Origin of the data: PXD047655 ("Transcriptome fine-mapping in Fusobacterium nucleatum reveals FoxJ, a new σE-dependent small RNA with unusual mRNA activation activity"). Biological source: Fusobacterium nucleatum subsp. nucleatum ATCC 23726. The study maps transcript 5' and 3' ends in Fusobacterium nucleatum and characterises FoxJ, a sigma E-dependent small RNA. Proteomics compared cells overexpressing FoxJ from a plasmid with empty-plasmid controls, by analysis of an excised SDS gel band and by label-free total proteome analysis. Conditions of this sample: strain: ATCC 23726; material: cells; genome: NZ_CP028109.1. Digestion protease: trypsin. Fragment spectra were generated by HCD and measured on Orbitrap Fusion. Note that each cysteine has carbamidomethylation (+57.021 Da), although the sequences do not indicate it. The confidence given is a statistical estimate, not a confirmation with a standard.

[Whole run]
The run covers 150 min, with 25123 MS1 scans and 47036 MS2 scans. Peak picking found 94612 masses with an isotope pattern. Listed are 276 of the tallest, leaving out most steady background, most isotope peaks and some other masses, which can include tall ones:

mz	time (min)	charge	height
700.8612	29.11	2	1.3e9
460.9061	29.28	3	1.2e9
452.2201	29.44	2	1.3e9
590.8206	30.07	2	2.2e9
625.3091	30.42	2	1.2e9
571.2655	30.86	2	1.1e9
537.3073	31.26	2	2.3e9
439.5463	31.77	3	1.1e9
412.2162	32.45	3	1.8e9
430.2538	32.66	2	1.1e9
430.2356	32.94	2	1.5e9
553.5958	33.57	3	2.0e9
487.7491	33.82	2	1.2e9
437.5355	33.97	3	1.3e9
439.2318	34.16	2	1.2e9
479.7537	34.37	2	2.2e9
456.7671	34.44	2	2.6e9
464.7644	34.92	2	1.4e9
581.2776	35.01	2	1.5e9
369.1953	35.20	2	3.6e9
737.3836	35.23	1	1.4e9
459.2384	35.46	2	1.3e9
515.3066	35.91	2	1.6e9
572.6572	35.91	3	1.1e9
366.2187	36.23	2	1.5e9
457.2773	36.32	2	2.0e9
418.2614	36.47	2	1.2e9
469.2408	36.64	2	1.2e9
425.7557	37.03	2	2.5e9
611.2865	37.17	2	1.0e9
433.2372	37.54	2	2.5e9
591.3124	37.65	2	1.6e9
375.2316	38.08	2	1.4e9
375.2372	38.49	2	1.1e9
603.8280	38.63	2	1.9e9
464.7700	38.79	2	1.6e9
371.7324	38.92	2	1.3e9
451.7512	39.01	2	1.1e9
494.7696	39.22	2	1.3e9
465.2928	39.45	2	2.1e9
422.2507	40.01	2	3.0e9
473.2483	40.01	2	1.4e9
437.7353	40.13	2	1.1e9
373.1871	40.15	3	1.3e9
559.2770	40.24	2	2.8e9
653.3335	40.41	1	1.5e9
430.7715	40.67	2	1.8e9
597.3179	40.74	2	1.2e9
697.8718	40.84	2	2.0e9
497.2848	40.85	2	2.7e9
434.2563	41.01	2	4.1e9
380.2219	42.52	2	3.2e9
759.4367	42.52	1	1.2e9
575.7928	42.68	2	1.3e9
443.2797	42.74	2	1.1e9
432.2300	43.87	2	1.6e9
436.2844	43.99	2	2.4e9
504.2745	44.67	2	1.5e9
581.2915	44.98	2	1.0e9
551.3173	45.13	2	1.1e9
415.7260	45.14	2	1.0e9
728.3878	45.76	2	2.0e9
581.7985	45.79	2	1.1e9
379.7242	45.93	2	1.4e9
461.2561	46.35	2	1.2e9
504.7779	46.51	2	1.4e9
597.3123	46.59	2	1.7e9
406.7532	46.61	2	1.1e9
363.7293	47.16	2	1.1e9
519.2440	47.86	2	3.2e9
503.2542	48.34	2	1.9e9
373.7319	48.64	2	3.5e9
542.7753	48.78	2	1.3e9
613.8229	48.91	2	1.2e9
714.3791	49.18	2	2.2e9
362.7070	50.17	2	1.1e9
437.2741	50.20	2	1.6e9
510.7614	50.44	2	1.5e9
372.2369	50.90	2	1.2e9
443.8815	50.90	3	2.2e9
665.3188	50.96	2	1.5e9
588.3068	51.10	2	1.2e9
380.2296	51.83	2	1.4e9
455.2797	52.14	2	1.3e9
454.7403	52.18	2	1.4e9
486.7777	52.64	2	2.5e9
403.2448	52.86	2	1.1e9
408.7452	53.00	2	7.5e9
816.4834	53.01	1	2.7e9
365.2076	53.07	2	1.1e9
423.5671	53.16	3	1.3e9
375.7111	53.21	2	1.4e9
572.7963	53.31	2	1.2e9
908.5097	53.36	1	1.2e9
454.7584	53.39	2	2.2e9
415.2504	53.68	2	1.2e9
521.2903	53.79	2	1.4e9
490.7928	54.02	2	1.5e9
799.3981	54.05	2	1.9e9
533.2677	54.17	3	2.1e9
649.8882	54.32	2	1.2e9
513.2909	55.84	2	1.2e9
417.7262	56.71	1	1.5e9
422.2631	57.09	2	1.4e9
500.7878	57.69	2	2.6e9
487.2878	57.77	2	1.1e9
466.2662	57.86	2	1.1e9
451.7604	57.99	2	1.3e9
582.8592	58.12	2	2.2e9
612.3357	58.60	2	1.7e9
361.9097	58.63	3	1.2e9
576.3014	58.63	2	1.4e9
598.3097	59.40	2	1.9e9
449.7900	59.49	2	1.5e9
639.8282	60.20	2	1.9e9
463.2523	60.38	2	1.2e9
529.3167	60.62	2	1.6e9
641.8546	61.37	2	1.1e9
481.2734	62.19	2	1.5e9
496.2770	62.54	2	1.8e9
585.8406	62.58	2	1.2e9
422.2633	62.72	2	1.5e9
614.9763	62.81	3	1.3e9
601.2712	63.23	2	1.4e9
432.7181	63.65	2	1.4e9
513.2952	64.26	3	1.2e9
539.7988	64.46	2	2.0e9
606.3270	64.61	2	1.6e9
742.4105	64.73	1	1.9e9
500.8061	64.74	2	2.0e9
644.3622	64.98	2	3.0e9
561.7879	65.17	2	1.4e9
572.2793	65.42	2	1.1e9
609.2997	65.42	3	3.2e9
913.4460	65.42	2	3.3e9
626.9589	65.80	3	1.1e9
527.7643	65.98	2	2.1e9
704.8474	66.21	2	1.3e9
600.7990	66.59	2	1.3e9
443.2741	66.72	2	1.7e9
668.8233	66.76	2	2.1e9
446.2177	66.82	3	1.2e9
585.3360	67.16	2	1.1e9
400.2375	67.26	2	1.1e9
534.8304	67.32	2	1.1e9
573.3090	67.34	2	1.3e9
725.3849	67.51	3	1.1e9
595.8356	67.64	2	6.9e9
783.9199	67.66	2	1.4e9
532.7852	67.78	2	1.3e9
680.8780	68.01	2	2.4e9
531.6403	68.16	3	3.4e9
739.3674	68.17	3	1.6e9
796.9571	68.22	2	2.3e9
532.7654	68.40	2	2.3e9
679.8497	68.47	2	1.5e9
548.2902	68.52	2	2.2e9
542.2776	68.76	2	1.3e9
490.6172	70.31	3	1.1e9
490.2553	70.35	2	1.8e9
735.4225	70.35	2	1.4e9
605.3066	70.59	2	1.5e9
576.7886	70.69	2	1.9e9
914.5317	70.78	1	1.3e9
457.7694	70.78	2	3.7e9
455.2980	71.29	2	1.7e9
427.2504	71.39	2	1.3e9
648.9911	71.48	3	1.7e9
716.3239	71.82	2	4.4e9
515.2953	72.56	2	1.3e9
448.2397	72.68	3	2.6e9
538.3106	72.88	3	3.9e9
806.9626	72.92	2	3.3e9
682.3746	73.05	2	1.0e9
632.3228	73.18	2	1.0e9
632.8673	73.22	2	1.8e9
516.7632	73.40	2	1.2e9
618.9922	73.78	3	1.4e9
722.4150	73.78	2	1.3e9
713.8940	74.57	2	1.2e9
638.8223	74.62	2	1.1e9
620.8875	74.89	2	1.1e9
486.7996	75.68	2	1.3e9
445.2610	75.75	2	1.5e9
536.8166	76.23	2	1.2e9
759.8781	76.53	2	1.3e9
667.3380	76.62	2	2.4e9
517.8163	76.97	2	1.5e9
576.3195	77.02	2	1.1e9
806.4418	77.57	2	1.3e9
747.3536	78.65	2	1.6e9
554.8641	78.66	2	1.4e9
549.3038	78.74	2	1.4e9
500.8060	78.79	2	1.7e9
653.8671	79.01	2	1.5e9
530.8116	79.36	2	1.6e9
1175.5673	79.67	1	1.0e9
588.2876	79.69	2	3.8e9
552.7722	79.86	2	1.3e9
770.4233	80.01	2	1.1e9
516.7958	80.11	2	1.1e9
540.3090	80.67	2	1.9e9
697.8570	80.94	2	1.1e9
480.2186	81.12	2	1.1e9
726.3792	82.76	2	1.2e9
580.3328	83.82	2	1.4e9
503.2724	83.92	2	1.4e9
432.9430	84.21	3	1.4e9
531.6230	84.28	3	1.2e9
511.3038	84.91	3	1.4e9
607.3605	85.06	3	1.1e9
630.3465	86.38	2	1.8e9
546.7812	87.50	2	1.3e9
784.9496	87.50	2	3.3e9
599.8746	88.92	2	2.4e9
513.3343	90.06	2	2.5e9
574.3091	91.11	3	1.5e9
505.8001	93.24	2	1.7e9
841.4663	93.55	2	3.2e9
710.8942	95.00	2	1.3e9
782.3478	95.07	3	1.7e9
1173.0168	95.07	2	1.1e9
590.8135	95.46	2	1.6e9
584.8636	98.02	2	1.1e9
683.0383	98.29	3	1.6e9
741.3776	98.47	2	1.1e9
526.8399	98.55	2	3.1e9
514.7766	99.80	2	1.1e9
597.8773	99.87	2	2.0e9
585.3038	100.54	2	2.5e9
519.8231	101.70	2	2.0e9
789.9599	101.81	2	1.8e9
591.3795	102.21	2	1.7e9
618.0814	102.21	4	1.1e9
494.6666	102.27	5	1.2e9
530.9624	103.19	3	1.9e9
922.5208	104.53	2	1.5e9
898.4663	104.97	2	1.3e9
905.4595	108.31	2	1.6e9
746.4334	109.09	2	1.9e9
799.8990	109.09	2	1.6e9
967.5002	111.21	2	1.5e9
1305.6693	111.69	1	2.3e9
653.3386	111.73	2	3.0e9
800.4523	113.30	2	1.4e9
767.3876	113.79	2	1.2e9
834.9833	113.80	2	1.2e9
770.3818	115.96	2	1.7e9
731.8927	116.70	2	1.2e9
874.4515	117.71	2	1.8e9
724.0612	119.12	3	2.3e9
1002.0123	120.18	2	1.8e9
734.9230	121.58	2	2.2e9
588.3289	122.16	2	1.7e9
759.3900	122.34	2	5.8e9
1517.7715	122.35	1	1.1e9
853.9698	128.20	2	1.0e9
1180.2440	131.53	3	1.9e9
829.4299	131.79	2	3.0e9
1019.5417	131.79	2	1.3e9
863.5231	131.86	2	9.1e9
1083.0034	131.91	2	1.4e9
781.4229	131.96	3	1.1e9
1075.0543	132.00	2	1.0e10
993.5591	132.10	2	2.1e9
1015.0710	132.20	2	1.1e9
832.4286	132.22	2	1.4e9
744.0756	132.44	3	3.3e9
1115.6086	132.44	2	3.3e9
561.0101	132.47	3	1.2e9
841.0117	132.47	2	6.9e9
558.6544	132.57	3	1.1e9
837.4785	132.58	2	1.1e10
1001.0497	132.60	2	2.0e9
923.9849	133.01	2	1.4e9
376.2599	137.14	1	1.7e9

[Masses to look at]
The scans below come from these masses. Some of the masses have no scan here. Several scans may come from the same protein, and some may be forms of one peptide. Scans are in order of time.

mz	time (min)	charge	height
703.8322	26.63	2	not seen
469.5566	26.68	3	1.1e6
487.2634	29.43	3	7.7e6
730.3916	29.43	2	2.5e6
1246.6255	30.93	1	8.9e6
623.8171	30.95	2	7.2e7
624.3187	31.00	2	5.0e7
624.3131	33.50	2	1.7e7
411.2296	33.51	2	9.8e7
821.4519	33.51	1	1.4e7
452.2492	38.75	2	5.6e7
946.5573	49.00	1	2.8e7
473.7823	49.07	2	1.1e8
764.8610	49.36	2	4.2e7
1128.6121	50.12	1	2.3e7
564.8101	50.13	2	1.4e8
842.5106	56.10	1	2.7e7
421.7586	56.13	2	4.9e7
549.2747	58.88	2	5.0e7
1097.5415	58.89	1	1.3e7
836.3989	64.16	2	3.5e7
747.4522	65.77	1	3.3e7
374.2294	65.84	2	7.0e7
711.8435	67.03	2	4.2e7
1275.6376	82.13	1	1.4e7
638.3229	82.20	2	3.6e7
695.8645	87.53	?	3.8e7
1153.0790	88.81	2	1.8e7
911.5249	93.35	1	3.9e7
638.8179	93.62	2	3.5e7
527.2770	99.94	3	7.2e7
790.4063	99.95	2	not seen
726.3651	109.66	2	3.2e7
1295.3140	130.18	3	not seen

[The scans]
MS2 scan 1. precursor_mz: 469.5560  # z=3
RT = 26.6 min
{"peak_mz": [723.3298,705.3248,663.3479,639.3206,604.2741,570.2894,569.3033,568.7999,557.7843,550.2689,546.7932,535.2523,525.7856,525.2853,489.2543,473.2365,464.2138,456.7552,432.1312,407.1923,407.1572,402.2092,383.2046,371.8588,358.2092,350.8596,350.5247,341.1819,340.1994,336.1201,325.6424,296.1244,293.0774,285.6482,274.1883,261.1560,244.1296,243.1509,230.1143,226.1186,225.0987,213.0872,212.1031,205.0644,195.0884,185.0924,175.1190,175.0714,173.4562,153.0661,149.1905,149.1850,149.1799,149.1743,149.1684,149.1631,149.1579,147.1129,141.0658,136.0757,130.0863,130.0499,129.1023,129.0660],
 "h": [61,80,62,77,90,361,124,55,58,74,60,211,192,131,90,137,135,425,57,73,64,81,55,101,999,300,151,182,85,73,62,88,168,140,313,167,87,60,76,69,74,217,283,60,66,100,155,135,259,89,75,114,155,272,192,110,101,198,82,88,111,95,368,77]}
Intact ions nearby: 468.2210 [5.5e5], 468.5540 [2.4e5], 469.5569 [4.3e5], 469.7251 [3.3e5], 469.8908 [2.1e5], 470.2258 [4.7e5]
Explained peaks: y1 +K 147.1129; y2 +N 261.1560; y3 +P 358.2092; y4 +D 473.2365; y5 +P 570.2894; y5++ 285.6482; b3 +KYD 407.1923; b4 +G 464.2138; b5 +A 535.2523; b7 +ST 723.3298; y1-H2O 129.1023; y1-NH3 130.0863; y2-NH3 244.1296; y3-H2O 340.1994; y3-NH3 341.1819; b6-H2O 604.2741; b7-H2O 705.3248; internal YDG 336.1201; internal YDGA 407.1572; Imm-Y 136.0757
Peptide call: KYDGASTNPDPNK (0.99)

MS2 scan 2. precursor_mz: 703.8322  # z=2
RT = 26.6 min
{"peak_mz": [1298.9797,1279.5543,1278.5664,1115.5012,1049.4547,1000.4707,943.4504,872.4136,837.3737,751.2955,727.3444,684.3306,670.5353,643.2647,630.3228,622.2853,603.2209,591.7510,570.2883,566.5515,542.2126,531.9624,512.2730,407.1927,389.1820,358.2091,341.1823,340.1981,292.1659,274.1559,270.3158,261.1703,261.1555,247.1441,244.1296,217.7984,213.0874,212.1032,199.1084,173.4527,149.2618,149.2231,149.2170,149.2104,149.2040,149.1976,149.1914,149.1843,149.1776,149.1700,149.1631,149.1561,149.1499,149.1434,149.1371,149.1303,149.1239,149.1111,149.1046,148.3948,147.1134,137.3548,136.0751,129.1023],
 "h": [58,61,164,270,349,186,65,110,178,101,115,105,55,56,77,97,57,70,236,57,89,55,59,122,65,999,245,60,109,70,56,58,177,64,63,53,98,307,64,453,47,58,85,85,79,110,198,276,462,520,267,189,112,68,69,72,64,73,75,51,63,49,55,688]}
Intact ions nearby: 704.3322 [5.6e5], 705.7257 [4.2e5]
Same neutral mass as scan 1, at another charge and at about the same time. The peaks in common include scan 1's b3, y1, y2, y3 and y5.
Explained peaks: y1 +K 147.1134; y2 +N 261.1555; y3 +P 358.2091; y5 +PD 570.2883; y6 +N 684.3306; y8 +ST 872.4136; y9 +A 943.4504; y10 +G 1000.4707; y11 +D 1115.5012; y12 +Y 1278.5664; b2 +KY 292.1659; b3 +D 407.1927; b6 +GAS 622.2853; b8 +TN 837.3737; b10 +PD 1049.4547; y1-H2O 129.1023; y2-NH3 244.1296; y3-H2O 340.1981; y3-NH3 341.1823; b2-H2O 274.1559; b3-H2O 389.1820; Imm-Y 136.0751
Peptide call: KYDGASTNPDPNK (0.99)

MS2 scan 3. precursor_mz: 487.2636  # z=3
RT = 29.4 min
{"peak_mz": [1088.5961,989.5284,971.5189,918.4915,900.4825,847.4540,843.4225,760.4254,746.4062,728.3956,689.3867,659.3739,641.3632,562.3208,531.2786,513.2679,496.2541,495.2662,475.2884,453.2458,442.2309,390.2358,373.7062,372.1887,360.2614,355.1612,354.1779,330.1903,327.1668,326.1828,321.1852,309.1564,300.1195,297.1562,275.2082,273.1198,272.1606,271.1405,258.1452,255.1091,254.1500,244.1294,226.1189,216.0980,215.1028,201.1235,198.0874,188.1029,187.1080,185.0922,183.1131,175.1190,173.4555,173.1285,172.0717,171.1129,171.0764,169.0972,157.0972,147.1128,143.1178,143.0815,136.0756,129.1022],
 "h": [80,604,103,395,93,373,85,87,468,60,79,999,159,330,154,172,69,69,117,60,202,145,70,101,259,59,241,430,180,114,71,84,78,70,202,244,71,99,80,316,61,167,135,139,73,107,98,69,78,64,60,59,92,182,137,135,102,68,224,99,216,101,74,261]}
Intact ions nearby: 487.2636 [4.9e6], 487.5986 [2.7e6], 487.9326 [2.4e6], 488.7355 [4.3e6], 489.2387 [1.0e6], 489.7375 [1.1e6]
Explained peaks: y1 +K 147.1128; y3 +K(+14.02)A 360.2614; y4 +D 475.2884; y5 +S 562.3208; y6 +P 659.3739; y6++ 330.1903; y7 +S 746.4062; y7++ 373.7062; y8 +T 847.4540; y9 +A 918.4915; y10 +A 989.5284; y10++ 495.2662; y11 +V 1088.5961; b2 +VG 157.0972; b3 +N 271.1405; b4 +T 372.1887; y2-NH3 201.1235; y6-H2O 641.3632; y6-H2O++ 321.1852; y7-H2O 728.3956; y9-H2O 900.4825; y10-H2O 971.5189; b4-H2O 354.1779; b4-NH3 355.1612; b5-H2O 453.2458; a2 129.1022; internal AA 143.0815; internal VA-CO 143.1178; internal VA 171.1129; internal GN 172.0717; internal SP 185.0922; internal NT-CO 188.1029; internal NT-H2O 198.0874; internal NT 216.0980; internal AAT-H2O 226.1189; internal AAT 244.1294; internal TVA-H2O 254.1500; internal GNT-H2O 255.1091; internal DK(+14.02) 258.1452; internal TVA 272.1606; internal GNT 273.1198; internal PSD 300.1195; internal PSDK(+14.02) 442.2309; internal PSDK(+14.02)A 513.2679
Peptide call: VGNTVAATSPSDK(+14.02)AK (0.90)

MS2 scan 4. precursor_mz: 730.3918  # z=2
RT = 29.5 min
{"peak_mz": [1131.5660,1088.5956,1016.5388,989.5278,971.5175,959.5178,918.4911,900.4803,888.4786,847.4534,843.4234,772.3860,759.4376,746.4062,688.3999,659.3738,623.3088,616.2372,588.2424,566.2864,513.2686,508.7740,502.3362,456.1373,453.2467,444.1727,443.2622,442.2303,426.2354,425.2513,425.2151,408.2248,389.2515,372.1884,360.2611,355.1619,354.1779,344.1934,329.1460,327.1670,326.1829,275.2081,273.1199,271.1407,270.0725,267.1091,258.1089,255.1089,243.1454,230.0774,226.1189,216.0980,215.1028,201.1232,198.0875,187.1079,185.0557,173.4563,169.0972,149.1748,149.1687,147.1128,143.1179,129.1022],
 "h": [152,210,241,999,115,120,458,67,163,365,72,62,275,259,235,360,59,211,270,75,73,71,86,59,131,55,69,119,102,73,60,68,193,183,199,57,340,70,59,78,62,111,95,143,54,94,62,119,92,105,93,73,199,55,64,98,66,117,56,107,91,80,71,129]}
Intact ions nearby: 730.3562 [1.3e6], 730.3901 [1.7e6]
Same neutral mass as scan 3, at another charge and at about the same time. Shared peaks include scan 3's y1, y3, y6, y7, y8, y9, y10 and y11.
Explained peaks: y1 +K 147.1128; y3 +K(+14.02)A 360.2611; y6 +PSD 659.3738; y7 +S 746.4062; y8 +T 847.4534; y9 +A 918.4911; y10 +A 989.5278; y11 +V 1088.5956; b3 +VGN 271.1407; b4 +T 372.1884; y2-NH3 201.1232; y9-H2O 900.4803; y10-H2O 971.5175; b4-H2O 354.1779; b4-NH3 355.1619; b5-H2O 453.2467; a2 129.1022; a3 243.1454; a4 344.1934; internal NT-H2O 198.0875; internal NT 216.0980; internal GNT-H2O 255.1089; internal GNT 273.1199; internal PSDK(+14.02) 442.2303; internal PSDK(+14.02)A 513.2686
Peptide call: VGNTVAATSPSDK(+14.02)AK (0.90)

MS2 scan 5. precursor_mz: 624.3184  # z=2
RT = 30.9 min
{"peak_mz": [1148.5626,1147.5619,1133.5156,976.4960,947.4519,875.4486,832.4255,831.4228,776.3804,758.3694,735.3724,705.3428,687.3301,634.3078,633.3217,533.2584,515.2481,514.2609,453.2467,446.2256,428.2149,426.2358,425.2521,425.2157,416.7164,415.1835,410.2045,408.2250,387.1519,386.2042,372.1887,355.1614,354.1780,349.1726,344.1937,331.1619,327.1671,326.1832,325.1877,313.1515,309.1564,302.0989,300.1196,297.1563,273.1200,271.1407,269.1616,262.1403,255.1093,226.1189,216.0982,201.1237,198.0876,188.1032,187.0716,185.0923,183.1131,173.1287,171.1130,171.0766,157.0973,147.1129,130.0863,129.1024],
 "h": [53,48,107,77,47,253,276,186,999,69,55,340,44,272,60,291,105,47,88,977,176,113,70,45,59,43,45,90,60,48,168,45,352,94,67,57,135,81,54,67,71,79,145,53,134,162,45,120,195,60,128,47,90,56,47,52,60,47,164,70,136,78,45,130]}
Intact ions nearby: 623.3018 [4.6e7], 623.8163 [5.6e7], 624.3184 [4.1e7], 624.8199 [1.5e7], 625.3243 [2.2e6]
Explained peaks: y1 +K 147.1129; y2 +D 262.1403; y3 +S 349.1726; y4 +P 446.2256; y5 +S 533.2584; y6 +T 634.3078; y7 +A 705.3428; y8 +A 776.3804; y9 +V 875.4486; y10 +T 976.4960; y12 +GN 1147.5619; b2 +VG 157.0973; b3 +N 271.1407; b4 +T 372.1887; y1-NH3 130.0863; y3-H2O 331.1619; y4-H2O 428.2149; y5-H2O 515.2481; y7-H2O 687.3301; y8-H2O 758.3694; b4-H2O 354.1780; b4-NH3 355.1614; b5-H2O 453.2467; a2 129.1024; a4 344.1937; internal VA 171.1130; internal TV-CO 173.1287; internal TV-H2O 183.1131; internal SP 185.0923; internal NT-CO 188.1032; internal NT-H2O 198.0876; internal TV 201.1237; internal NT 216.0982; internal GNT-H2O 255.1093; internal GNT 273.1200; internal PSD 300.1196; internal NTVA 386.2042; internal SPSD 387.1519; y12 iso1 1148.5626
Peptide call: VGNTVAATSPSDK with an M+1 precursor (0.99)

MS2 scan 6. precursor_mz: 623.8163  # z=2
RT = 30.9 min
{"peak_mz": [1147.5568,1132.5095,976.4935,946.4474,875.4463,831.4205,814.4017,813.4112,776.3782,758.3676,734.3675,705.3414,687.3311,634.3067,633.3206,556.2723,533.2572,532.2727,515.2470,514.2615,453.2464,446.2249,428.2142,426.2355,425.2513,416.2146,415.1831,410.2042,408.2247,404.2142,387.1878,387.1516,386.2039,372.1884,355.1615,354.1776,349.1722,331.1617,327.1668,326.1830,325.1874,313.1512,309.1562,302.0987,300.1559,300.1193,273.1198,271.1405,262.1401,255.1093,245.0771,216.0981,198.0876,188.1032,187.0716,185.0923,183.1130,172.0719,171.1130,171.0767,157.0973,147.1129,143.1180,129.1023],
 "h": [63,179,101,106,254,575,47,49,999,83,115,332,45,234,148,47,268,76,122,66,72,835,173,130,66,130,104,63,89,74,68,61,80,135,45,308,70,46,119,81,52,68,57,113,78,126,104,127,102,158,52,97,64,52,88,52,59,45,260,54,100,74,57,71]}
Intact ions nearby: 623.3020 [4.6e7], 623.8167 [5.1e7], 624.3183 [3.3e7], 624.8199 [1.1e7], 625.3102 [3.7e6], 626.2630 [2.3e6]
Against scan 3, the neutral mass is about 213.15 Da lighter. Shared peaks include that scan's b2, b3, b4 and y1. Shifted by that mass: scan 3's y4 to 262.1401 (y2 here), y5 to 349.1722 (y3 here), y6 to 446.2249 (y4 here), y7 to 533.2572 (y5 here), y8 to 634.3067 (y6 here).
Explained peaks: y1 +K 147.1129; y2 +D 262.1401; y3 +S 349.1722; y4 +P 446.2249; y5 +S 533.2572; y6 +T 634.3067; y7 +A 705.3414; y8 +A 776.3782; y9 +V 875.4463; y10 +T 976.4935; y12 +GN 1147.5568; b2 +VG 157.0973; b3 +N 271.1405; b4 +T 372.1884; y3-H2O 331.1617; y4-H2O 428.2142; y5-H2O 515.2470; y7-H2O 687.3311; y8-H2O 758.3676; b4-H2O 354.1776; b4-NH3 355.1615; b5-H2O 453.2464; a2 129.1023; internal GN 172.0719; internal SP 185.0923; internal NT-CO 188.1032; internal NT-H2O 198.0876; internal NT 216.0981; internal GNT-H2O 255.1093; internal GNT 273.1198; internal PSD 300.1193; internal NTVA 386.2039; internal SPSD 387.1516
Peptide call: VGNTVAATSPSDK (0.99)
Probably mixed in: IGEDPTTQQEK (2+, m/z 623.30): b2 171.1130; b3 300.1559; y3 404.2142; b4 415.1831; y4 532.2727; y5 633.3206; y6 734.3675; y7 831.4205; y8 946.4474; y10 1132.5095

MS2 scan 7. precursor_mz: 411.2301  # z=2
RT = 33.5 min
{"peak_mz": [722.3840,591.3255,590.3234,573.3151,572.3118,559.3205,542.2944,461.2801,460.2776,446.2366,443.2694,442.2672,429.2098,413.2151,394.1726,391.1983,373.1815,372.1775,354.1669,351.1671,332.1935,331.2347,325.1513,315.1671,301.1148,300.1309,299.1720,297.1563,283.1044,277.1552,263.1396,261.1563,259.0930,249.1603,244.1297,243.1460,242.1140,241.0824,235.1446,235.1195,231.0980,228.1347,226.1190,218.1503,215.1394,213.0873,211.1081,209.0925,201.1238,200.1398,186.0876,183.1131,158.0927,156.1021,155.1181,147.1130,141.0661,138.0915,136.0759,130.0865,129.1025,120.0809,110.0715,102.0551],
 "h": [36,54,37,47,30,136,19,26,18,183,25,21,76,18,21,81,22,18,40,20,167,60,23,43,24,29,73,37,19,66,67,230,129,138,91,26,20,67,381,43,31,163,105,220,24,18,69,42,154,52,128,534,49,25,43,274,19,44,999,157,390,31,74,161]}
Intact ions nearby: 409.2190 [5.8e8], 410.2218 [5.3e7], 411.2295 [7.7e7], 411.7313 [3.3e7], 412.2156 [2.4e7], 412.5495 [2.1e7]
Explained peaks: y1 +K 147.1130; y2 +N 261.1563; y3 +A 332.1935; y4 +N 446.2366; y5 +I 559.3205; y6 +Y 722.3840; b2 +VY 263.1396; y1-H2O 129.1025; y1-NH3 130.0865; y2-H2O 243.1460; y2-NH3 244.1297; y3-NH3 315.1671; y4-NH3 429.2098; y5-NH3 542.2944; a2 235.1446; internal NA-CO 158.0927; internal NA 186.0876; internal IN-CO 200.1398; internal IN 228.1347; internal YI-CO 249.1603; internal YI 277.1552; internal INA 299.1720; internal NAN 300.1309; internal YIN 391.1983; internal INAN 413.2151; Imm-Y 136.0759
Peptide call: VYINANK (0.99)

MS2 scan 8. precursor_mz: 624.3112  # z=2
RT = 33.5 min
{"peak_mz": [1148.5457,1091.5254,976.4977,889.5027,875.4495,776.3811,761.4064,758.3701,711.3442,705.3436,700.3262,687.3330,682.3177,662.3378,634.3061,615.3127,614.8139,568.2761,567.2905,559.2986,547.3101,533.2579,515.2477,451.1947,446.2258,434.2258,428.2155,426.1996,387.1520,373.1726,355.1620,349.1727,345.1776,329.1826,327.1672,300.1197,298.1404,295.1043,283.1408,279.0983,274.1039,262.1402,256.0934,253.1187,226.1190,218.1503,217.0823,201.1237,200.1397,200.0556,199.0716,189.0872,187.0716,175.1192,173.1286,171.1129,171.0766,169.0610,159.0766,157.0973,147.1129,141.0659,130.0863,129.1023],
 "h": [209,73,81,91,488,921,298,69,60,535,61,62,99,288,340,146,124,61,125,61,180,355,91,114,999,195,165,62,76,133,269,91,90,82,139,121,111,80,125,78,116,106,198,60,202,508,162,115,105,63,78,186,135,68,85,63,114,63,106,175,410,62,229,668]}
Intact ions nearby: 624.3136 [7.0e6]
Compared with scan 6, the neutral mass is about 0.99 Da heavier. Shared peaks include scan 6's y3, y4, y5, y6, y7, y8, y9 and y10. Moved by the same mass: scan 6's b4 to 373.1726, y12 to 1148.5457.
Explained peaks: y1 +K 147.1129; y2 +D 262.1402; y3 +S 349.1727; y4 +P 446.2258; y5 +S 533.2579; y6 +T 634.3061; y7 +A 705.3436; y8 +A 776.3811; y9 +V 875.4495; y10 +T 976.4977; y11 +N(+0.98) 1091.5254; y12 +G 1148.5457; b2 +VG 157.0973; b4 +N(+0.98)T 373.1726; y1-NH3 130.0863; y4-H2O 428.2155; y5-H2O 515.2477; y7-H2O 687.3330; y8-H2O 758.3701; b4-H2O 355.1620; a2 129.1023; a4 345.1776; internal TS-H2O 171.0766; internal VA 171.1129; internal TV-CO 173.1286; internal TS 189.0872; internal N(+0.98)T-H2O 199.0716; internal TV 201.1237; internal N(+0.98)T 217.0823; internal GN(+0.98)T-H2O 256.0934; internal GN(+0.98)T 274.1039; internal PSD 300.1197; internal SPSD 387.1520
Peptide call: VGN(+0.98)TVAATSPSDK (0.99)

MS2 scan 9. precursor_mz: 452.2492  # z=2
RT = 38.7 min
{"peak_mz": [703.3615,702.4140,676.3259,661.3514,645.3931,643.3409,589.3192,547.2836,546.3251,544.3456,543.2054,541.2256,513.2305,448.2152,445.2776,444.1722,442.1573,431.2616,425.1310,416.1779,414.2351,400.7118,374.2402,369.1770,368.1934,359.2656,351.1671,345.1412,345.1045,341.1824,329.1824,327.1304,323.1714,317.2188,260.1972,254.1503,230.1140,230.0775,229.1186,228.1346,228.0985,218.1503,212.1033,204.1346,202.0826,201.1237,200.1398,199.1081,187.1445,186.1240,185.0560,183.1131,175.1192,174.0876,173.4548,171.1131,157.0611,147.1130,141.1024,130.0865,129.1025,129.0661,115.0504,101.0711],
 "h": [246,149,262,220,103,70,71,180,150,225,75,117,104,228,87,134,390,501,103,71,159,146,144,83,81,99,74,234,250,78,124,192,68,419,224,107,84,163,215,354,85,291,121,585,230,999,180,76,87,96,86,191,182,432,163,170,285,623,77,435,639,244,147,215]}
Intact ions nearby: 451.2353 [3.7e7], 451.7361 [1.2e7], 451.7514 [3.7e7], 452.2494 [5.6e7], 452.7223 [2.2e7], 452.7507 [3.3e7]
Explained peaks: y1 +K 147.1130; y2 +G 204.1346; y3 +L 317.2188; y4 +N 431.2616; y5 +I 544.3456; y6 +T 645.3931; y7 +G 702.4140; b2 +NS 202.0826; y1-H2O 129.1025; y1-NH3 130.0865; y2-H2O 186.1240; y4-NH3 414.2351; b2-NH3 185.0560; a2 174.0876; internal TIN 329.1824
Peptide call: NSGTINLGK (0.99)
Probably mixed in: TPNDDVLK (2+, m/z 451.24): b2 199.1081; y2 260.1972; y3 359.2656; b5 543.2054; y5 589.3192; y6 703.3615

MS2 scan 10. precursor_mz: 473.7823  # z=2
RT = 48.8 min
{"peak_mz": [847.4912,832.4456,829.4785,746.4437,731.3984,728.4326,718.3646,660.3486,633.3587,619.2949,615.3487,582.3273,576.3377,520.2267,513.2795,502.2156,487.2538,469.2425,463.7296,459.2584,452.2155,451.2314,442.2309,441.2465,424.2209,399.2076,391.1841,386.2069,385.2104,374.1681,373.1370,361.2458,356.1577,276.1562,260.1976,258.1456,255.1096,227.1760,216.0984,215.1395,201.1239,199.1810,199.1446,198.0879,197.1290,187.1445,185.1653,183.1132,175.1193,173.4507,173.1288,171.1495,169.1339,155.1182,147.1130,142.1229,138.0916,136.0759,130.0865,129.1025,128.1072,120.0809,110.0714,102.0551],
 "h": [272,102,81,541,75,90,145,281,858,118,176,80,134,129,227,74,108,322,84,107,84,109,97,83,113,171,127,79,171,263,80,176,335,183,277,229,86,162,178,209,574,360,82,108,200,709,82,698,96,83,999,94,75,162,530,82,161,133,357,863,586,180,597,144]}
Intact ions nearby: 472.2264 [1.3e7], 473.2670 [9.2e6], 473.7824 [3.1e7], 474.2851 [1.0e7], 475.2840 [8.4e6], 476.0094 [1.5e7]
Explained peaks: y1 +K 147.1130; y2 +I 260.1976; y3 +T 361.2458; y5 +TN 576.3377; y6 +G 633.3587; y7 +L 746.4437; y8 +T 847.4912; b2 +VT 201.1239; y1-H2O 129.1025; y1-NH3 130.0865; y6-H2O 615.3487; y7-H2O 728.4326; y8-H2O 829.4785; b2-H2O 183.1132; a2 173.1288; internal GTNT 374.1681; internal LGTN 386.2069
Peptide call: VTLGTNTIK (0.99)

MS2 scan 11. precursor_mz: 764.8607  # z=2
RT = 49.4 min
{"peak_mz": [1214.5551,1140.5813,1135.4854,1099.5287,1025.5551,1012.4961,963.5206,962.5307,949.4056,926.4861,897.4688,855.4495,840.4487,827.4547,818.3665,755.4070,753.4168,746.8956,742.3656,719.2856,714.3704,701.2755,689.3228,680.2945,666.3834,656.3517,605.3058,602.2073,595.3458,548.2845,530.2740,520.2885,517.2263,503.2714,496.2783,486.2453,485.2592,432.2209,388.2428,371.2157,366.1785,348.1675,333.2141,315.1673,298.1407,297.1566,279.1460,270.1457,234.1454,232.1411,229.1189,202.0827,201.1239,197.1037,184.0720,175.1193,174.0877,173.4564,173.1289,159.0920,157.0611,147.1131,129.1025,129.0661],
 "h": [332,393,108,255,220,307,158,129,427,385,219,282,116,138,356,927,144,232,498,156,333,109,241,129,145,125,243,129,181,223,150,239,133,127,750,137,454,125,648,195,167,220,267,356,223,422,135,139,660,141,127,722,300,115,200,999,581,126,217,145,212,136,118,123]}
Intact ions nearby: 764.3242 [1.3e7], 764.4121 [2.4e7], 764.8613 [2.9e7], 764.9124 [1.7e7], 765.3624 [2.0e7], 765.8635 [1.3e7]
Explained peaks: y1 +K 147.1131; y2 +S 234.1454; y3 +V 333.2141; y4 +Y 496.2783; y5 +V 595.3458; y6 +A 666.3834; y7 +S 753.4168; y8 +S 840.4487; y9 +G 897.4688; y10 +N(+0.98) 1012.4961; y11 +S 1099.5287; y12 +D 1214.5551; b2 +NS 202.0827; b3 +I 315.1673; b5 +DS 517.2263; y1-H2O 129.1025; b2-H2O 184.0720; b3-H2O 297.1566; b3-NH3 298.1407; a2 174.0877
Peptide call: NSIDSN(+0.98)GSSAVYVSK (0.99)

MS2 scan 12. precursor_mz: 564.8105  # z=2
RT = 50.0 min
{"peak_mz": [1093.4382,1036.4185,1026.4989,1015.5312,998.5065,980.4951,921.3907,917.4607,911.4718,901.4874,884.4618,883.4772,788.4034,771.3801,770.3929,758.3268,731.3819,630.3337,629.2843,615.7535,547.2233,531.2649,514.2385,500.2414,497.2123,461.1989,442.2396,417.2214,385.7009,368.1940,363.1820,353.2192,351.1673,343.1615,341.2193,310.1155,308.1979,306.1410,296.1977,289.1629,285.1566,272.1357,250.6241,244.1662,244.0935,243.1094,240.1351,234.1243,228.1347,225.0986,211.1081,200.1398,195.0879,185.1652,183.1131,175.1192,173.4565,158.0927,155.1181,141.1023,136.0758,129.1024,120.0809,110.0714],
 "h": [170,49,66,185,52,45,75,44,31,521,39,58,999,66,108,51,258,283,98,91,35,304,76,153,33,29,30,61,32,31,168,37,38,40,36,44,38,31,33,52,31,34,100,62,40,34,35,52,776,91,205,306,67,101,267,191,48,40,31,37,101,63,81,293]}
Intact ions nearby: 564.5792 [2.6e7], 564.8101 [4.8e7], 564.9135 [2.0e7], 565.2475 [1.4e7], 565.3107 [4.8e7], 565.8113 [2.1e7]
Explained peaks: y1 +R 175.1192; y2 +N 289.1629; y3 +Q 417.2214; y4 +N 531.2649; y5 +V 630.3337; y6 +T 731.3819; y7 +G 788.4034; y8 +L 901.4874; y9 +N 1015.5312; b2 +IN 228.1347; b3 +L 341.2193; y1-NH3 158.0927; y2-NH3 272.1357; y4-NH3 514.2385; y7-H2O 770.3929; y7-NH3 771.3801; y7-H2O++ 385.7009; y8-H2O 883.4772; y8-NH3 884.4618; y8-H2O++ 442.2396; y9-NH3 998.5065; b2-NH3 211.1081; a2 200.1398; internal NQ 243.1094; internal NLG 285.1566
Peptide call: INLGTVNQNR (0.99)
Probably mixed in: LNFSHGDYEEHGMR (3+, m/z 564.58): y3 363.1820; y4 500.2414; y5 629.2843; y6 758.3268; y7 921.3907; y8 1036.4185; y9 1093.4382

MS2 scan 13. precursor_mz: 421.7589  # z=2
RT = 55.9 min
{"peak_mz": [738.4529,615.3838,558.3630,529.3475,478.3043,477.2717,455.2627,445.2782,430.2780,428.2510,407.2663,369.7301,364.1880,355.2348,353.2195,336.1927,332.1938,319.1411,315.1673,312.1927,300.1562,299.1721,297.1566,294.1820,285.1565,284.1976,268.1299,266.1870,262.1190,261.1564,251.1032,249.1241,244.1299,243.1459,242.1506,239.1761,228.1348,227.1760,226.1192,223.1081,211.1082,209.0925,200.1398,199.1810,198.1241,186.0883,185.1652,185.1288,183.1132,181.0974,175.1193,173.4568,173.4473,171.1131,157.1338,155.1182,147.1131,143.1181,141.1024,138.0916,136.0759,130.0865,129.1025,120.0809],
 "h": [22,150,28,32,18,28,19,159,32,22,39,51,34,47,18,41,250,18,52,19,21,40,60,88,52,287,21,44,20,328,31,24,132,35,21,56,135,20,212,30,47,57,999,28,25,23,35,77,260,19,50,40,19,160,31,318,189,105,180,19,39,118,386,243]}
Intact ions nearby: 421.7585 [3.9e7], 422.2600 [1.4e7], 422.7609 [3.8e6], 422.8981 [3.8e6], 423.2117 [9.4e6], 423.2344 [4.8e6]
Explained peaks: y1 +K 147.1131; y2 +N 261.1564; y3 +A 332.1938; y4 +L 445.2782; y5 +I 558.3630; y6 +G 615.3838; b2 +NI 228.1348; b3 +G 285.1565; y1-H2O 129.1025; y1-NH3 130.0865; y2-H2O 243.1459; y2-NH3 244.1299; y3-NH3 315.1673; y4-NH3 428.2510; b2-NH3 211.1082; b3-NH3 268.1299; a2 200.1398; internal IG-CO 143.1181; internal LA-CO 157.1338; internal IG 171.1131; internal LA 185.1288; internal AN 186.0883; internal IL-CO 199.1810; internal IL 227.1760; internal IGI 284.1976; internal LAN 299.1721; internal GILA 355.2348
Peptide call: NIGILANK (0.99)

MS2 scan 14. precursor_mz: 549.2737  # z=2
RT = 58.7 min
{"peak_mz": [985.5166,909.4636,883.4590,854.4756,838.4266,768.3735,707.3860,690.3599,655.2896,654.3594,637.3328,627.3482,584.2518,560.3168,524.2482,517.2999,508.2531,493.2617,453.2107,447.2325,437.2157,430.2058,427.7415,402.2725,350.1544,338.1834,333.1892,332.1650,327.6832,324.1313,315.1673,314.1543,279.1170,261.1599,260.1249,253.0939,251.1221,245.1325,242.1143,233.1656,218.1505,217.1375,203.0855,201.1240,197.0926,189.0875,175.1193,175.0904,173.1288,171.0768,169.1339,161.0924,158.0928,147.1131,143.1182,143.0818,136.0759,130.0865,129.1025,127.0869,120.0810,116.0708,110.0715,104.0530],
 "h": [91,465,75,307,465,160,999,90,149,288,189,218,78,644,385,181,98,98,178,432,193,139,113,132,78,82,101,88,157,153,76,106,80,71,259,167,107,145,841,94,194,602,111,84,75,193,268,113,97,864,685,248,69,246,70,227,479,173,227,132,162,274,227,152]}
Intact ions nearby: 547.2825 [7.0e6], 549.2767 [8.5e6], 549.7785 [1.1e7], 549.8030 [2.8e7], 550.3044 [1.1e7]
Explained peaks: y1 +R 175.1193; y3 +SA 333.1892; y4 +N 447.2325; y5 +I 560.3168; y6 +F 707.3860; y7 +M 838.4266; y8 +A 909.4636; b2 +ST 189.0875; b3 +A 260.1249; y1-NH3 158.0928; y4-NH3 430.2058; y6-NH3 690.3599; b2-H2O 171.0768; b3-H2O 242.1143; a2 161.0924; internal AM-CO 175.0904; internal AM 203.0855; internal FI-CO 233.1656; internal MF-CO 251.1221; internal FI 261.1599; internal MF 279.1170; internal INS 315.1673; internal AMF 350.1544; Imm-M 104.0530; Imm-F 120.0810
Peptide call: STAMFINSAR (0.99)
Probably mixed in: IMSLHDAIAK (2+, m/z 549.80): y1 147.1131; y2 218.1505; b2 245.1325; b3 332.1650; y4 402.2725; y5 517.2999; y6 654.3594; b7 768.3735; y8 854.4756; y9 985.5166

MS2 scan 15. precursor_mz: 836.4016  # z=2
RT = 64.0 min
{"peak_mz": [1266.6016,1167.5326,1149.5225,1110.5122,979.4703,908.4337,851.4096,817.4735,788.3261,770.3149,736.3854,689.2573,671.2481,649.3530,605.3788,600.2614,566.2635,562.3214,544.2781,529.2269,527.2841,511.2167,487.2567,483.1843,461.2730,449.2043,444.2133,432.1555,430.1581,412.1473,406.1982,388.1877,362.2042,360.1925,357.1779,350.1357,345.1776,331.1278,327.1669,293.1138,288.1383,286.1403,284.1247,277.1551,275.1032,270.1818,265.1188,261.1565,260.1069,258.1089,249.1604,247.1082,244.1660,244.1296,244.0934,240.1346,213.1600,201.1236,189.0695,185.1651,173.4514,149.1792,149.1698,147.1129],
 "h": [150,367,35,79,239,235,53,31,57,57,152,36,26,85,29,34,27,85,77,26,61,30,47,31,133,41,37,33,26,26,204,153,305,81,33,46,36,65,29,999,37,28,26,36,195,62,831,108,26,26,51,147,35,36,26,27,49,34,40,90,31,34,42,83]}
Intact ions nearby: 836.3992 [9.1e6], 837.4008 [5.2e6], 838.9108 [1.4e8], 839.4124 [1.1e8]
Explained peaks: y1 +K 147.1129; y2 +N 261.1565; y3 +T 362.2042; y4 +V 461.2730; y5 +T 562.3214; y6 +S 649.3530; y7 +S 736.3854; y8 +D 851.4096; y9 +G 908.4337; y10 +A 979.4703; y11 +M 1110.5122; y12 +G 1167.5326; y13 +V 1266.6016; b2 +EY 293.1138; b3 +I 406.1982; y2-NH3 244.1296; y3-NH3 345.1776; y12-H2O 1149.5225; b2-H2O 275.1032; b3-H2O 388.1877; b4-H2O 487.2567; b5-H2O 544.2781; a2 265.1188; internal IV-CO 185.1651; internal GM 189.0695; internal TV 201.1236; internal IV 213.1600; internal AGD 244.0934; internal YI-CO 249.1604; internal GMA 260.1069; internal IVG 270.1818; internal YI 277.1551; internal VGM 288.1383; internal AGDS 331.1278
Peptide call: EYIVGMAGDSSTVTNK (0.99)

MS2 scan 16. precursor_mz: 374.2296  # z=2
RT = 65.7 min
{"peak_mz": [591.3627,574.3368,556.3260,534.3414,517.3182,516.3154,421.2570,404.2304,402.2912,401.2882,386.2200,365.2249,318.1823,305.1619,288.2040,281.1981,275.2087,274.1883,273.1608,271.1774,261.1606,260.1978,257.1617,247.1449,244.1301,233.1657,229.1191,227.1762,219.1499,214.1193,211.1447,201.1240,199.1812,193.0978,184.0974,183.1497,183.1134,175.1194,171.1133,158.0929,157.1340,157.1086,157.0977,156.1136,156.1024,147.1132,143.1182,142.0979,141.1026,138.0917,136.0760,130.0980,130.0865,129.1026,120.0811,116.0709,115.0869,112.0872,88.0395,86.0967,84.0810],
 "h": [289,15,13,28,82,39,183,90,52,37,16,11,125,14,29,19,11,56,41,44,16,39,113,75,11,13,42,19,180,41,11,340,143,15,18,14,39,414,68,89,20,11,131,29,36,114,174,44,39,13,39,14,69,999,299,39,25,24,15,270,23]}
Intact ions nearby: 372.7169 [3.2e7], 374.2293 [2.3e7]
Explained peaks: y1 +R 175.1194; y2 +V 274.1883; y3 +F 421.2570; y4 +I 534.3414; y5 +G 591.3627; b2 +GV 157.0977; b3 +G 214.1193; y1-H2O 157.1086; y1-NH3 158.0929; y2-NH3 257.1617; y3-NH3 404.2304; y4-NH3 517.3182; y5-NH3 574.3368; a2 129.1026; parent-H2O++ 365.2249; internal GI-CO 143.1182; internal GI 171.1133; internal FV-CO 219.1499; internal IF-CO 233.1657; internal FV 247.1449; internal IF 261.1606; internal GIF 318.1823; Imm-L/I 86.0967; Imm-R-NH3 112.0872; Imm-F 120.0811
Peptide call: GVGIFVR (0.99)

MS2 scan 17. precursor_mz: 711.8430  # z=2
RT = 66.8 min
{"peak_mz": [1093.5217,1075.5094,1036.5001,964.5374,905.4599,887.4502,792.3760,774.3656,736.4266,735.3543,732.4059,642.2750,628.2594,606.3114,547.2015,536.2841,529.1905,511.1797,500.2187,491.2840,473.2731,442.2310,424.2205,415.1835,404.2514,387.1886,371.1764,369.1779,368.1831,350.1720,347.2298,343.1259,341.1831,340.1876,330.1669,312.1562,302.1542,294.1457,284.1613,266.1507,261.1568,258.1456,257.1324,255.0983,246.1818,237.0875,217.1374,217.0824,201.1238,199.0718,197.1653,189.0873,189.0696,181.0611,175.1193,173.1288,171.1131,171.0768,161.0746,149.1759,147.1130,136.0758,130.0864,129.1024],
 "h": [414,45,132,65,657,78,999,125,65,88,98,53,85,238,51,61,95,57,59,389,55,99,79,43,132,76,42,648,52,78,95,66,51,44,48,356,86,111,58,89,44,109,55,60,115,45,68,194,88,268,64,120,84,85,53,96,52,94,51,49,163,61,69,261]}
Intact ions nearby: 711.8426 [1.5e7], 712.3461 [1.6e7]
Explained peaks: y1 +K 147.1130; y2 +V 246.1818; y3 +T 347.2298; y4 +G 404.2514; y5 +S 491.2840; y6 +D 606.3114; y7 +E 735.3543; y7++ 368.1831; y8 +G 792.3760; y9 +L 905.4599; y10 +M 1036.5001; y11 +G 1093.5217; b2 +ES 217.0824; b3 +L 330.1669; b4 +G 387.1886; y1-H2O 129.1024; y1-NH3 130.0864; y5-H2O 473.2731; y8-H2O 774.3656; y9-H2O 887.4502; y11-H2O 1075.5094; b2-H2O 199.0718; b3-H2O 312.1562; b4-H2O 369.1779; b5-H2O 500.2187; a2 189.0873; internal GM-CO 161.0746; internal LG 171.1131; internal SL-CO 173.1288; internal GM 189.0696; internal SL 201.1238; internal SLG 258.1456; internal LGM 302.1542; internal LGED 415.1835
Peptide call: ESLGMLGEDSGTVK (0.99)

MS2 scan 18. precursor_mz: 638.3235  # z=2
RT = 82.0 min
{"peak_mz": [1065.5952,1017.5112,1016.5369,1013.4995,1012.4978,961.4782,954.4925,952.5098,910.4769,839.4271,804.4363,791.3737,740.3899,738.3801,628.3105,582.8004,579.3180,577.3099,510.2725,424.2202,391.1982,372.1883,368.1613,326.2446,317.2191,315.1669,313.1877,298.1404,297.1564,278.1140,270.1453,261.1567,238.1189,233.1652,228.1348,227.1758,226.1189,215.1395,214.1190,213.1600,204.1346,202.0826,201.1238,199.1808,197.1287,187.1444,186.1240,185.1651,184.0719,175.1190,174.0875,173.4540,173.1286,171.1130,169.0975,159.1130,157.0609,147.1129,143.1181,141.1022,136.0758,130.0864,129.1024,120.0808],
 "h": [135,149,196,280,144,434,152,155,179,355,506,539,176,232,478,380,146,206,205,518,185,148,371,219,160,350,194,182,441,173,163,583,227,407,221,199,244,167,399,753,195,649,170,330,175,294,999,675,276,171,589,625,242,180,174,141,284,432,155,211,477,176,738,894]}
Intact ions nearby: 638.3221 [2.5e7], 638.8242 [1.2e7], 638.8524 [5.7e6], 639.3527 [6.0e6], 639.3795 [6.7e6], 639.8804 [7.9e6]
Explained peaks: y1 +K 147.1129; y2 +N 261.1567; y3 +Y 424.2202; y5 +GF 628.3105; y6 +Y 791.3737; y8 +GI 961.4782; b2 +NS 202.0826; b3 +I 315.1669; b4 +G 372.1883; y1-H2O 129.1024; y1-NH3 130.0864; b2-H2O 184.0719; b3-H2O 297.1564; b3-NH3 298.1404; a2 174.0875; internal YGF 368.1613; internal GIYG 391.1982; Imm-F 120.0808; Imm-Y 136.0758
Peptide call: NSIGIYGFYNK (0.99)

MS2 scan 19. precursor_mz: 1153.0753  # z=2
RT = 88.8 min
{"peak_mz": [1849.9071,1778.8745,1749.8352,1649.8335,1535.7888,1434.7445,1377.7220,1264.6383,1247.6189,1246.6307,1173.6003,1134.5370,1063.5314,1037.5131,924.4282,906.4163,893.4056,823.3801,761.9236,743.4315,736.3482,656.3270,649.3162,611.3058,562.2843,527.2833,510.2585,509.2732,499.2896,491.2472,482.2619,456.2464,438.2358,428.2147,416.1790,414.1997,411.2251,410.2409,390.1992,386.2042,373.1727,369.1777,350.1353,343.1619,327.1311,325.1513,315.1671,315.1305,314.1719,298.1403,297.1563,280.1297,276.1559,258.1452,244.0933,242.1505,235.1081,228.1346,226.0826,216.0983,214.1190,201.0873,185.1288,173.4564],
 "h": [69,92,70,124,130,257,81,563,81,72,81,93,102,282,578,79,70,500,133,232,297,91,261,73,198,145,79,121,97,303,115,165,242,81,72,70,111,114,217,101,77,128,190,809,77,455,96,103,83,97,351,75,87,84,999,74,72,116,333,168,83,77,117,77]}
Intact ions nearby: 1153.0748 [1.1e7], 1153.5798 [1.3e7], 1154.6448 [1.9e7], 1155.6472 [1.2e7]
Explained peaks: y2 +EK 276.1559; y3 +N 390.1992; y4 +T 491.2472; y5 +A 562.2843; y6 +S 649.3162; y7 +S 736.3482; y8 +S 823.3801; y9 +T 924.4282; y10 +L 1037.5131; y12 +IN 1264.6383; y13 +I 1377.7220; y14 +G 1434.7445; y15 +T 1535.7888; y16 +N 1649.8335; y17 +E 1778.8745; y18 +A 1849.9071; b2 +EN 244.0933; b3 +V 343.1619; b4 +L 456.2464; b5 +A 527.2833; b6 +E 656.3270; y2-H2O 258.1452; y3-NH3 373.1727; y9-H2O 906.4163; y11-NH3 1134.5370; y12-H2O 1246.6307; y12-NH3 1247.6189; b2-H2O 226.0826; b3-H2O 325.1513; b4-H2O 438.2358; b5-H2O 509.2732; b5-NH3 510.2585; a2 216.0983; a3 315.1671; a5 499.2896; internal LA 185.1288; internal AE 201.0873; internal NV 214.1190; internal IN 228.1346; internal LAE 314.1719; internal AEN 315.1305; internal NTGI 386.2042; internal AENT 416.1790; internal LAEN 428.2147
Peptide call: ENVLAENTGIINLTSSSATNEK (0.99)

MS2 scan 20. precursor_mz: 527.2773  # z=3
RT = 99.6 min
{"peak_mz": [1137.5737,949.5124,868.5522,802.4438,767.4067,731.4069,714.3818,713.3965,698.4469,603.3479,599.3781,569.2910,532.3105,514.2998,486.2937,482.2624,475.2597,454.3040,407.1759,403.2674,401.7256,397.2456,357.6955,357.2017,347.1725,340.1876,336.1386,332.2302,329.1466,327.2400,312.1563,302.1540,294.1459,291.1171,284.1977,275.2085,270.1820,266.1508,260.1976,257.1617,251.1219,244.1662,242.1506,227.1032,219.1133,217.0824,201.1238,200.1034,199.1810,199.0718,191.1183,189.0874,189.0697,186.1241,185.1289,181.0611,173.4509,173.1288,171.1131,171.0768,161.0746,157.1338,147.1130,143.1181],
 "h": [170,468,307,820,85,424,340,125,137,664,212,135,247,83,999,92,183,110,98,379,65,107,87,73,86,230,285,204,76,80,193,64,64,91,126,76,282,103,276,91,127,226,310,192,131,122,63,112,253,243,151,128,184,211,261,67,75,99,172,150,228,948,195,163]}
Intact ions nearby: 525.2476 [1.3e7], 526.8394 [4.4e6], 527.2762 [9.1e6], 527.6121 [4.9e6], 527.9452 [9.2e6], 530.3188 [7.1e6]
Explained peaks: y1 +K 147.1130; y2 +K 275.2085; y3 +G 332.2302; y4 +A 403.2674; y5 +E 532.3105; y6 +A 603.3479; y7 +Q 731.4069; y8 +A 802.4438; y8++ 401.7256; y9 +F 949.5124; y9++ 475.2597; y11 +GM 1137.5737; y11++ 569.2910; b2 +ES 217.0824; y5-H2O 514.2998; y7-H2O 713.3965; y7-NH3 714.3818; y7-H2O++ 357.2017; y7-NH3++ 357.6955; b2-H2O 199.0718; b3-H2O 312.1563; b5-H2O 482.2624; a2 189.0874; internal IG-CO 143.1181; internal GM-CO 161.0746; internal IG 171.1131; internal SL-CO 173.1288; internal GK 186.1241; internal GM 189.0697; internal FA-CO 191.1183; internal AQ 200.1034; internal SL 201.1238; internal FA 219.1133; internal AGK 257.1617; internal LIG 284.1977; internal IGM 302.1540; internal QAE 329.1466; internal GMF 336.1386; internal FAQ 347.1725; internal GMFA 407.1759
Peptide call: ESLIGMFAQAEAGKK (0.99)

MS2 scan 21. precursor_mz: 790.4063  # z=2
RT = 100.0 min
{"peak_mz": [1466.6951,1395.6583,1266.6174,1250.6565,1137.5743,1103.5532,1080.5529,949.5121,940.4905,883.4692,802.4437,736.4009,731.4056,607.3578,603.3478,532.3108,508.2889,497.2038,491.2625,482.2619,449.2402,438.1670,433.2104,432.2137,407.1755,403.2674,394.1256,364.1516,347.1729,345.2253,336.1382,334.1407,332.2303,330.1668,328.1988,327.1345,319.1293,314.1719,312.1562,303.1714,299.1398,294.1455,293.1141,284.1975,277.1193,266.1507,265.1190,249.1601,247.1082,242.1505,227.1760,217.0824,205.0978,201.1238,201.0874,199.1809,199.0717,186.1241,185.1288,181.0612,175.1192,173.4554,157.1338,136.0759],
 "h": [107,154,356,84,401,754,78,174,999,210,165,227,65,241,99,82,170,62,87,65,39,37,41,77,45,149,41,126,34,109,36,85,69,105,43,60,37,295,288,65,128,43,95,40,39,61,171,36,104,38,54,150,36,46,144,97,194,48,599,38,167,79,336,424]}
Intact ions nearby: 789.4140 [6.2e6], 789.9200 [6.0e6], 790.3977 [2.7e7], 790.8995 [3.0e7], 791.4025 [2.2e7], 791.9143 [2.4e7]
The same neutral mass as scan 20, in a different charge state and at about the same time. The peaks in common include that scan's y3, y4, y5, y6, y7, y8, y9 and y11.
Explained peaks: y3 +GKK 332.2303; y4 +A 403.2674; y5 +E 532.3108; y6 +A 603.3478; y7 +Q 731.4056; y8 +A 802.4437; y9 +F 949.5121; y10 +M 1080.5529; y11 +G 1137.5743; y12 +I 1250.6565; b2 +ES 217.0824; b3 +L 330.1668; b2-H2O 199.0717; b3-H2O 312.1562; b5-H2O 482.2619; internal LIG 284.1975; internal GMF 336.1382; internal FAQ 347.1729; internal GMFA 407.1755
Peptide call: ESLIGMFAQAEAGKK (0.90)
Probably mixed in: IAEYYGFEVYGIR (2+, m/z 790.40): y1 175.1192; b2 185.1288; b3 314.1719; y3 345.2253; y4 508.2889; y5 607.3578; y6 736.4009; y7 883.4692; y8 940.4905; y9 1103.5532; y10 1266.6174; y11 1395.6583; y12 1466.6951

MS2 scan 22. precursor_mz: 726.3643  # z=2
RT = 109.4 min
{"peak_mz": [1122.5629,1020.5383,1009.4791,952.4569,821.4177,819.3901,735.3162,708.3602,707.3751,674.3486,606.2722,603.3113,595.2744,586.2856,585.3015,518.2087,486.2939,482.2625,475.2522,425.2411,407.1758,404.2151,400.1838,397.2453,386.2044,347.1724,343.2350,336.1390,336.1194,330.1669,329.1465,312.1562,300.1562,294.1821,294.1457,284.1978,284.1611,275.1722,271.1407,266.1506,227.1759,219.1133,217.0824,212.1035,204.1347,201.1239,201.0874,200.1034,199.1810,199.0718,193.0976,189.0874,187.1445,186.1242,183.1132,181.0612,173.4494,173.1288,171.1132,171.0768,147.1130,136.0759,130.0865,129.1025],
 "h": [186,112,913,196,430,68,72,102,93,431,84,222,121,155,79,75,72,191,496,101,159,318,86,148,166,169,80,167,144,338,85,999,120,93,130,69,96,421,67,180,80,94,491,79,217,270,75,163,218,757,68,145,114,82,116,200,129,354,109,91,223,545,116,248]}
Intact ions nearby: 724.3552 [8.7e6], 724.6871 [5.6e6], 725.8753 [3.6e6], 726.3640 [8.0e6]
Compared with scan 21, this peptide measures about 128.08 Da lighter. Recurring here: scan 21's b2 and b3. Moved by the same mass: scan 21's y6 to 475.2522 (y5 here), y7 to 603.3113 (y6 here), y8 to 674.3486 (y7 here), y9 to 821.4177 (y8 here), y10 to 952.4569 (y9 here).
Explained peaks: y1 +K 147.1130; y2 +G 204.1347; y3 +A 275.1722; y4 +E 404.2151; y5 +A 475.2522; y6 +Q 603.3113; y7 +A 674.3486; y8 +F 821.4177; y9 +M 952.4569; y10 +G 1009.4791; y11 +I 1122.5629; b2 +ES 217.0824; b3 +L 330.1669; y1-H2O 129.1025; y1-NH3 130.0865; y2-H2O 186.1242; y4-H2O 386.2044; y6-H2O 585.3015; y6-NH3 586.2856; b2-H2O 199.0718; b3-H2O 312.1562; b4-H2O 425.2411; b5-H2O 482.2625; a2 189.0874; internal IG 171.1132; internal SL-CO 173.1288; internal SL-H2O 183.1132; internal LI-CO 199.1810; internal AQ 200.1034; internal AE 201.0874; internal SL 201.1239; internal FA 219.1133; internal LI 227.1759; internal AQA 271.1407; internal LIG 284.1978; internal QAE 329.1465; internal GMF 336.1390; internal FAQ 347.1724; internal AQAE 400.1838; internal GMFA 407.1758
Peptide call: ESLIGMFAQAEAGK (0.99)

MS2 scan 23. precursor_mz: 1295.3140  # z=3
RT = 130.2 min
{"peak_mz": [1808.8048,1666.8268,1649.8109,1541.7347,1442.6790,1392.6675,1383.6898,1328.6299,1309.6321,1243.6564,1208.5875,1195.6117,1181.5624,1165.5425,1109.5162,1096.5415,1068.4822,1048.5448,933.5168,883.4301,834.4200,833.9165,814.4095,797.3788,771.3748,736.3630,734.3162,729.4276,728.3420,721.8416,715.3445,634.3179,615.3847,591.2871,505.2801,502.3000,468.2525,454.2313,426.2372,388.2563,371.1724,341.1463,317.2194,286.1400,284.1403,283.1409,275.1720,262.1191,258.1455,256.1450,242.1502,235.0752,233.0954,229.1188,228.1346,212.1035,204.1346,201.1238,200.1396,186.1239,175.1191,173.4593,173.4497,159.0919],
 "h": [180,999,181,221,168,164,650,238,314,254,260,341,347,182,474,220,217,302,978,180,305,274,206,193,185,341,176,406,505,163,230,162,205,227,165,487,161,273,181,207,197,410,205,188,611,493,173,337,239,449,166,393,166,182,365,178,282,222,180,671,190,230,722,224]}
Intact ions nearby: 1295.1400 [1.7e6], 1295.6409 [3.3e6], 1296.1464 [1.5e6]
Explained peaks: y2 +GK 204.1346; y3 +L 317.2194; y5 +GM 505.2801; y11 1109.5162; y12 +V 1208.5875; y13 +T 1309.6321; y2-H2O 186.1239; y18-NH3++ 883.4301
Peptide call: TSAGILAEIDEANGGTVSGLNETTGTITVSEETSAGMLGK with an M+2 precursor (0.35); TSAGILAEIDEAN(+0.98)GGTVSGLNETTGTITVSEETSAGMLGK with an M+1 precursor (0.20); another sequence or form (0.45)
The extra dalton could be deamidation or an isotope peak.

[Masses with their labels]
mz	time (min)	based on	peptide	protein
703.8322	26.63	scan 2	KYDGASTNPDPNK	Outer membrane autotransporter barrel domain protein (D5RBA4)
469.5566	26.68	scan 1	KYDGASTNPDPNK	Outer membrane autotransporter barrel domain protein (D5RBA4)
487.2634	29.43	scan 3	VGNTVAATSPSDK(+14.02)AK	Outer membrane autotransporter barrel domain protein (D5RBA4)
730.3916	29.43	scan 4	VGNTVAATSPSDK(+14.02)AK	Outer membrane autotransporter barrel domain protein (D5RBA4)
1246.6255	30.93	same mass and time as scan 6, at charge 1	VGNTVAATSPSDK	Outer membrane autotransporter barrel domain protein (D5RBA4)
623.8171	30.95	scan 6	VGNTVAATSPSDK	Outer membrane autotransporter barrel domain protein (D5RBA4)
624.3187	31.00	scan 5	VGNTVAATSPSDK with an M+1 precursor	Outer membrane autotransporter barrel domain protein (D5RBA4)
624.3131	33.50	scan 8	VGN(+0.98)TVAATSPSDK	Outer membrane autotransporter barrel domain protein (D5RBA4)
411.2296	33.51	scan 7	VYINANK	Outer membrane autotransporter barrel domain protein (D5RBA4)
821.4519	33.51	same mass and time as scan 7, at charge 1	VYINANK	Outer membrane autotransporter barrel domain protein (D5RBA4)
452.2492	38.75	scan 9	NSGTINLGK	Outer membrane autotransporter barrel domain protein (D5RBA4)
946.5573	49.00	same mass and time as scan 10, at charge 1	VTLGTNTIK	Outer membrane autotransporter barrel domain protein (D5RBA4)
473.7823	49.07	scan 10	VTLGTNTIK	Outer membrane autotransporter barrel domain protein (D5RBA4)
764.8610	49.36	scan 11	NSIDSN(+0.98)GSSAVYVSK	Outer membrane autotransporter barrel domain protein (D5RBA4)
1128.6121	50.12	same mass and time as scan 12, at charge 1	INLGTVNQNR	Outer membrane autotransporter barrel domain protein (D5RBA4)
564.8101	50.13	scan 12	INLGTVNQNR	Outer membrane autotransporter barrel domain protein (D5RBA4)
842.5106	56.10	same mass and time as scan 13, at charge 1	NIGILANK	Outer membrane autotransporter barrel domain protein (D5RBA4)
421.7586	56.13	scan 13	NIGILANK	Outer membrane autotransporter barrel domain protein (D5RBA4)
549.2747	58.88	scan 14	STAMFINSAR	Outer membrane autotransporter barrel domain protein (D5RBA4)
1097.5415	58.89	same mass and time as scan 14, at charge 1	STAMFINSAR	Outer membrane autotransporter barrel domain protein (D5RBA4)
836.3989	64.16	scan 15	EYIVGMAGDSSTVTNK	Outer membrane autotransporter barrel domain protein (D5RBA4)
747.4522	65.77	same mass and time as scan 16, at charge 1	GVGIFVR	Outer membrane autotransporter barrel domain protein (D5RBA4)
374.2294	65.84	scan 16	GVGIFVR	Outer membrane autotransporter barrel domain protein (D5RBA4)
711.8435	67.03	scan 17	ESLGMLGEDSGTVK	Outer membrane autotransporter barrel domain protein (D5RBA4)
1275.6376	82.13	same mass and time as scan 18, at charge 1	NSIGIYGFYNK	Outer membrane autotransporter barrel domain protein (D5RBA4)
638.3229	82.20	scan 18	NSIGIYGFYNK	Outer membrane autotransporter barrel domain protein (D5RBA4)
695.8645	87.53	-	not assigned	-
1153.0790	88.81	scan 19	ENVLAENTGIINLTSSSATNEK	Outer membrane autotransporter barrel domain protein (D5RBA4)
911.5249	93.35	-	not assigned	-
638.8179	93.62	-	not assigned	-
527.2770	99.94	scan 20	ESLIGMFAQAEAGKK	Outer membrane autotransporter barrel domain protein (D5RBA4)
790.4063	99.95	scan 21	ESLIGMFAQAEAGKK	Outer membrane autotransporter barrel domain protein (D5RBA4)
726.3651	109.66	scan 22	ESLIGMFAQAEAGK	Outer membrane autotransporter barrel domain protein (D5RBA4)
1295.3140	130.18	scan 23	TSAGILAEIDEANGGTVSGLNETTGTITVSEETSAGMLGK with an M+2 precursor (only a guess)	Outer membrane autotransporter barrel domain protein (D5RBA4), if the peptide is right

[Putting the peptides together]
- Scans 1, 2, 3, 4, 5, 6, 7, 8, 9, 10, 11, 12, 13, 14, 15, 16, 17, 18, 19, 20, 21 and 22: 17 peptides of Outer membrane autotransporter barrel domain protein (HMPREF0397_0489, D5RBA4). These scans cover residues 1666-1681, 1869-1898, 1962-1975, 1987-1993, 2035-2043, 2051-2065, 2131-2145, 2157-2166, 2243-2257, 2328-2336, 2404-2410, 2483-2492, 2504-2514 and 2518-2530 of its 3786 residues. Scan 23 may belong here too.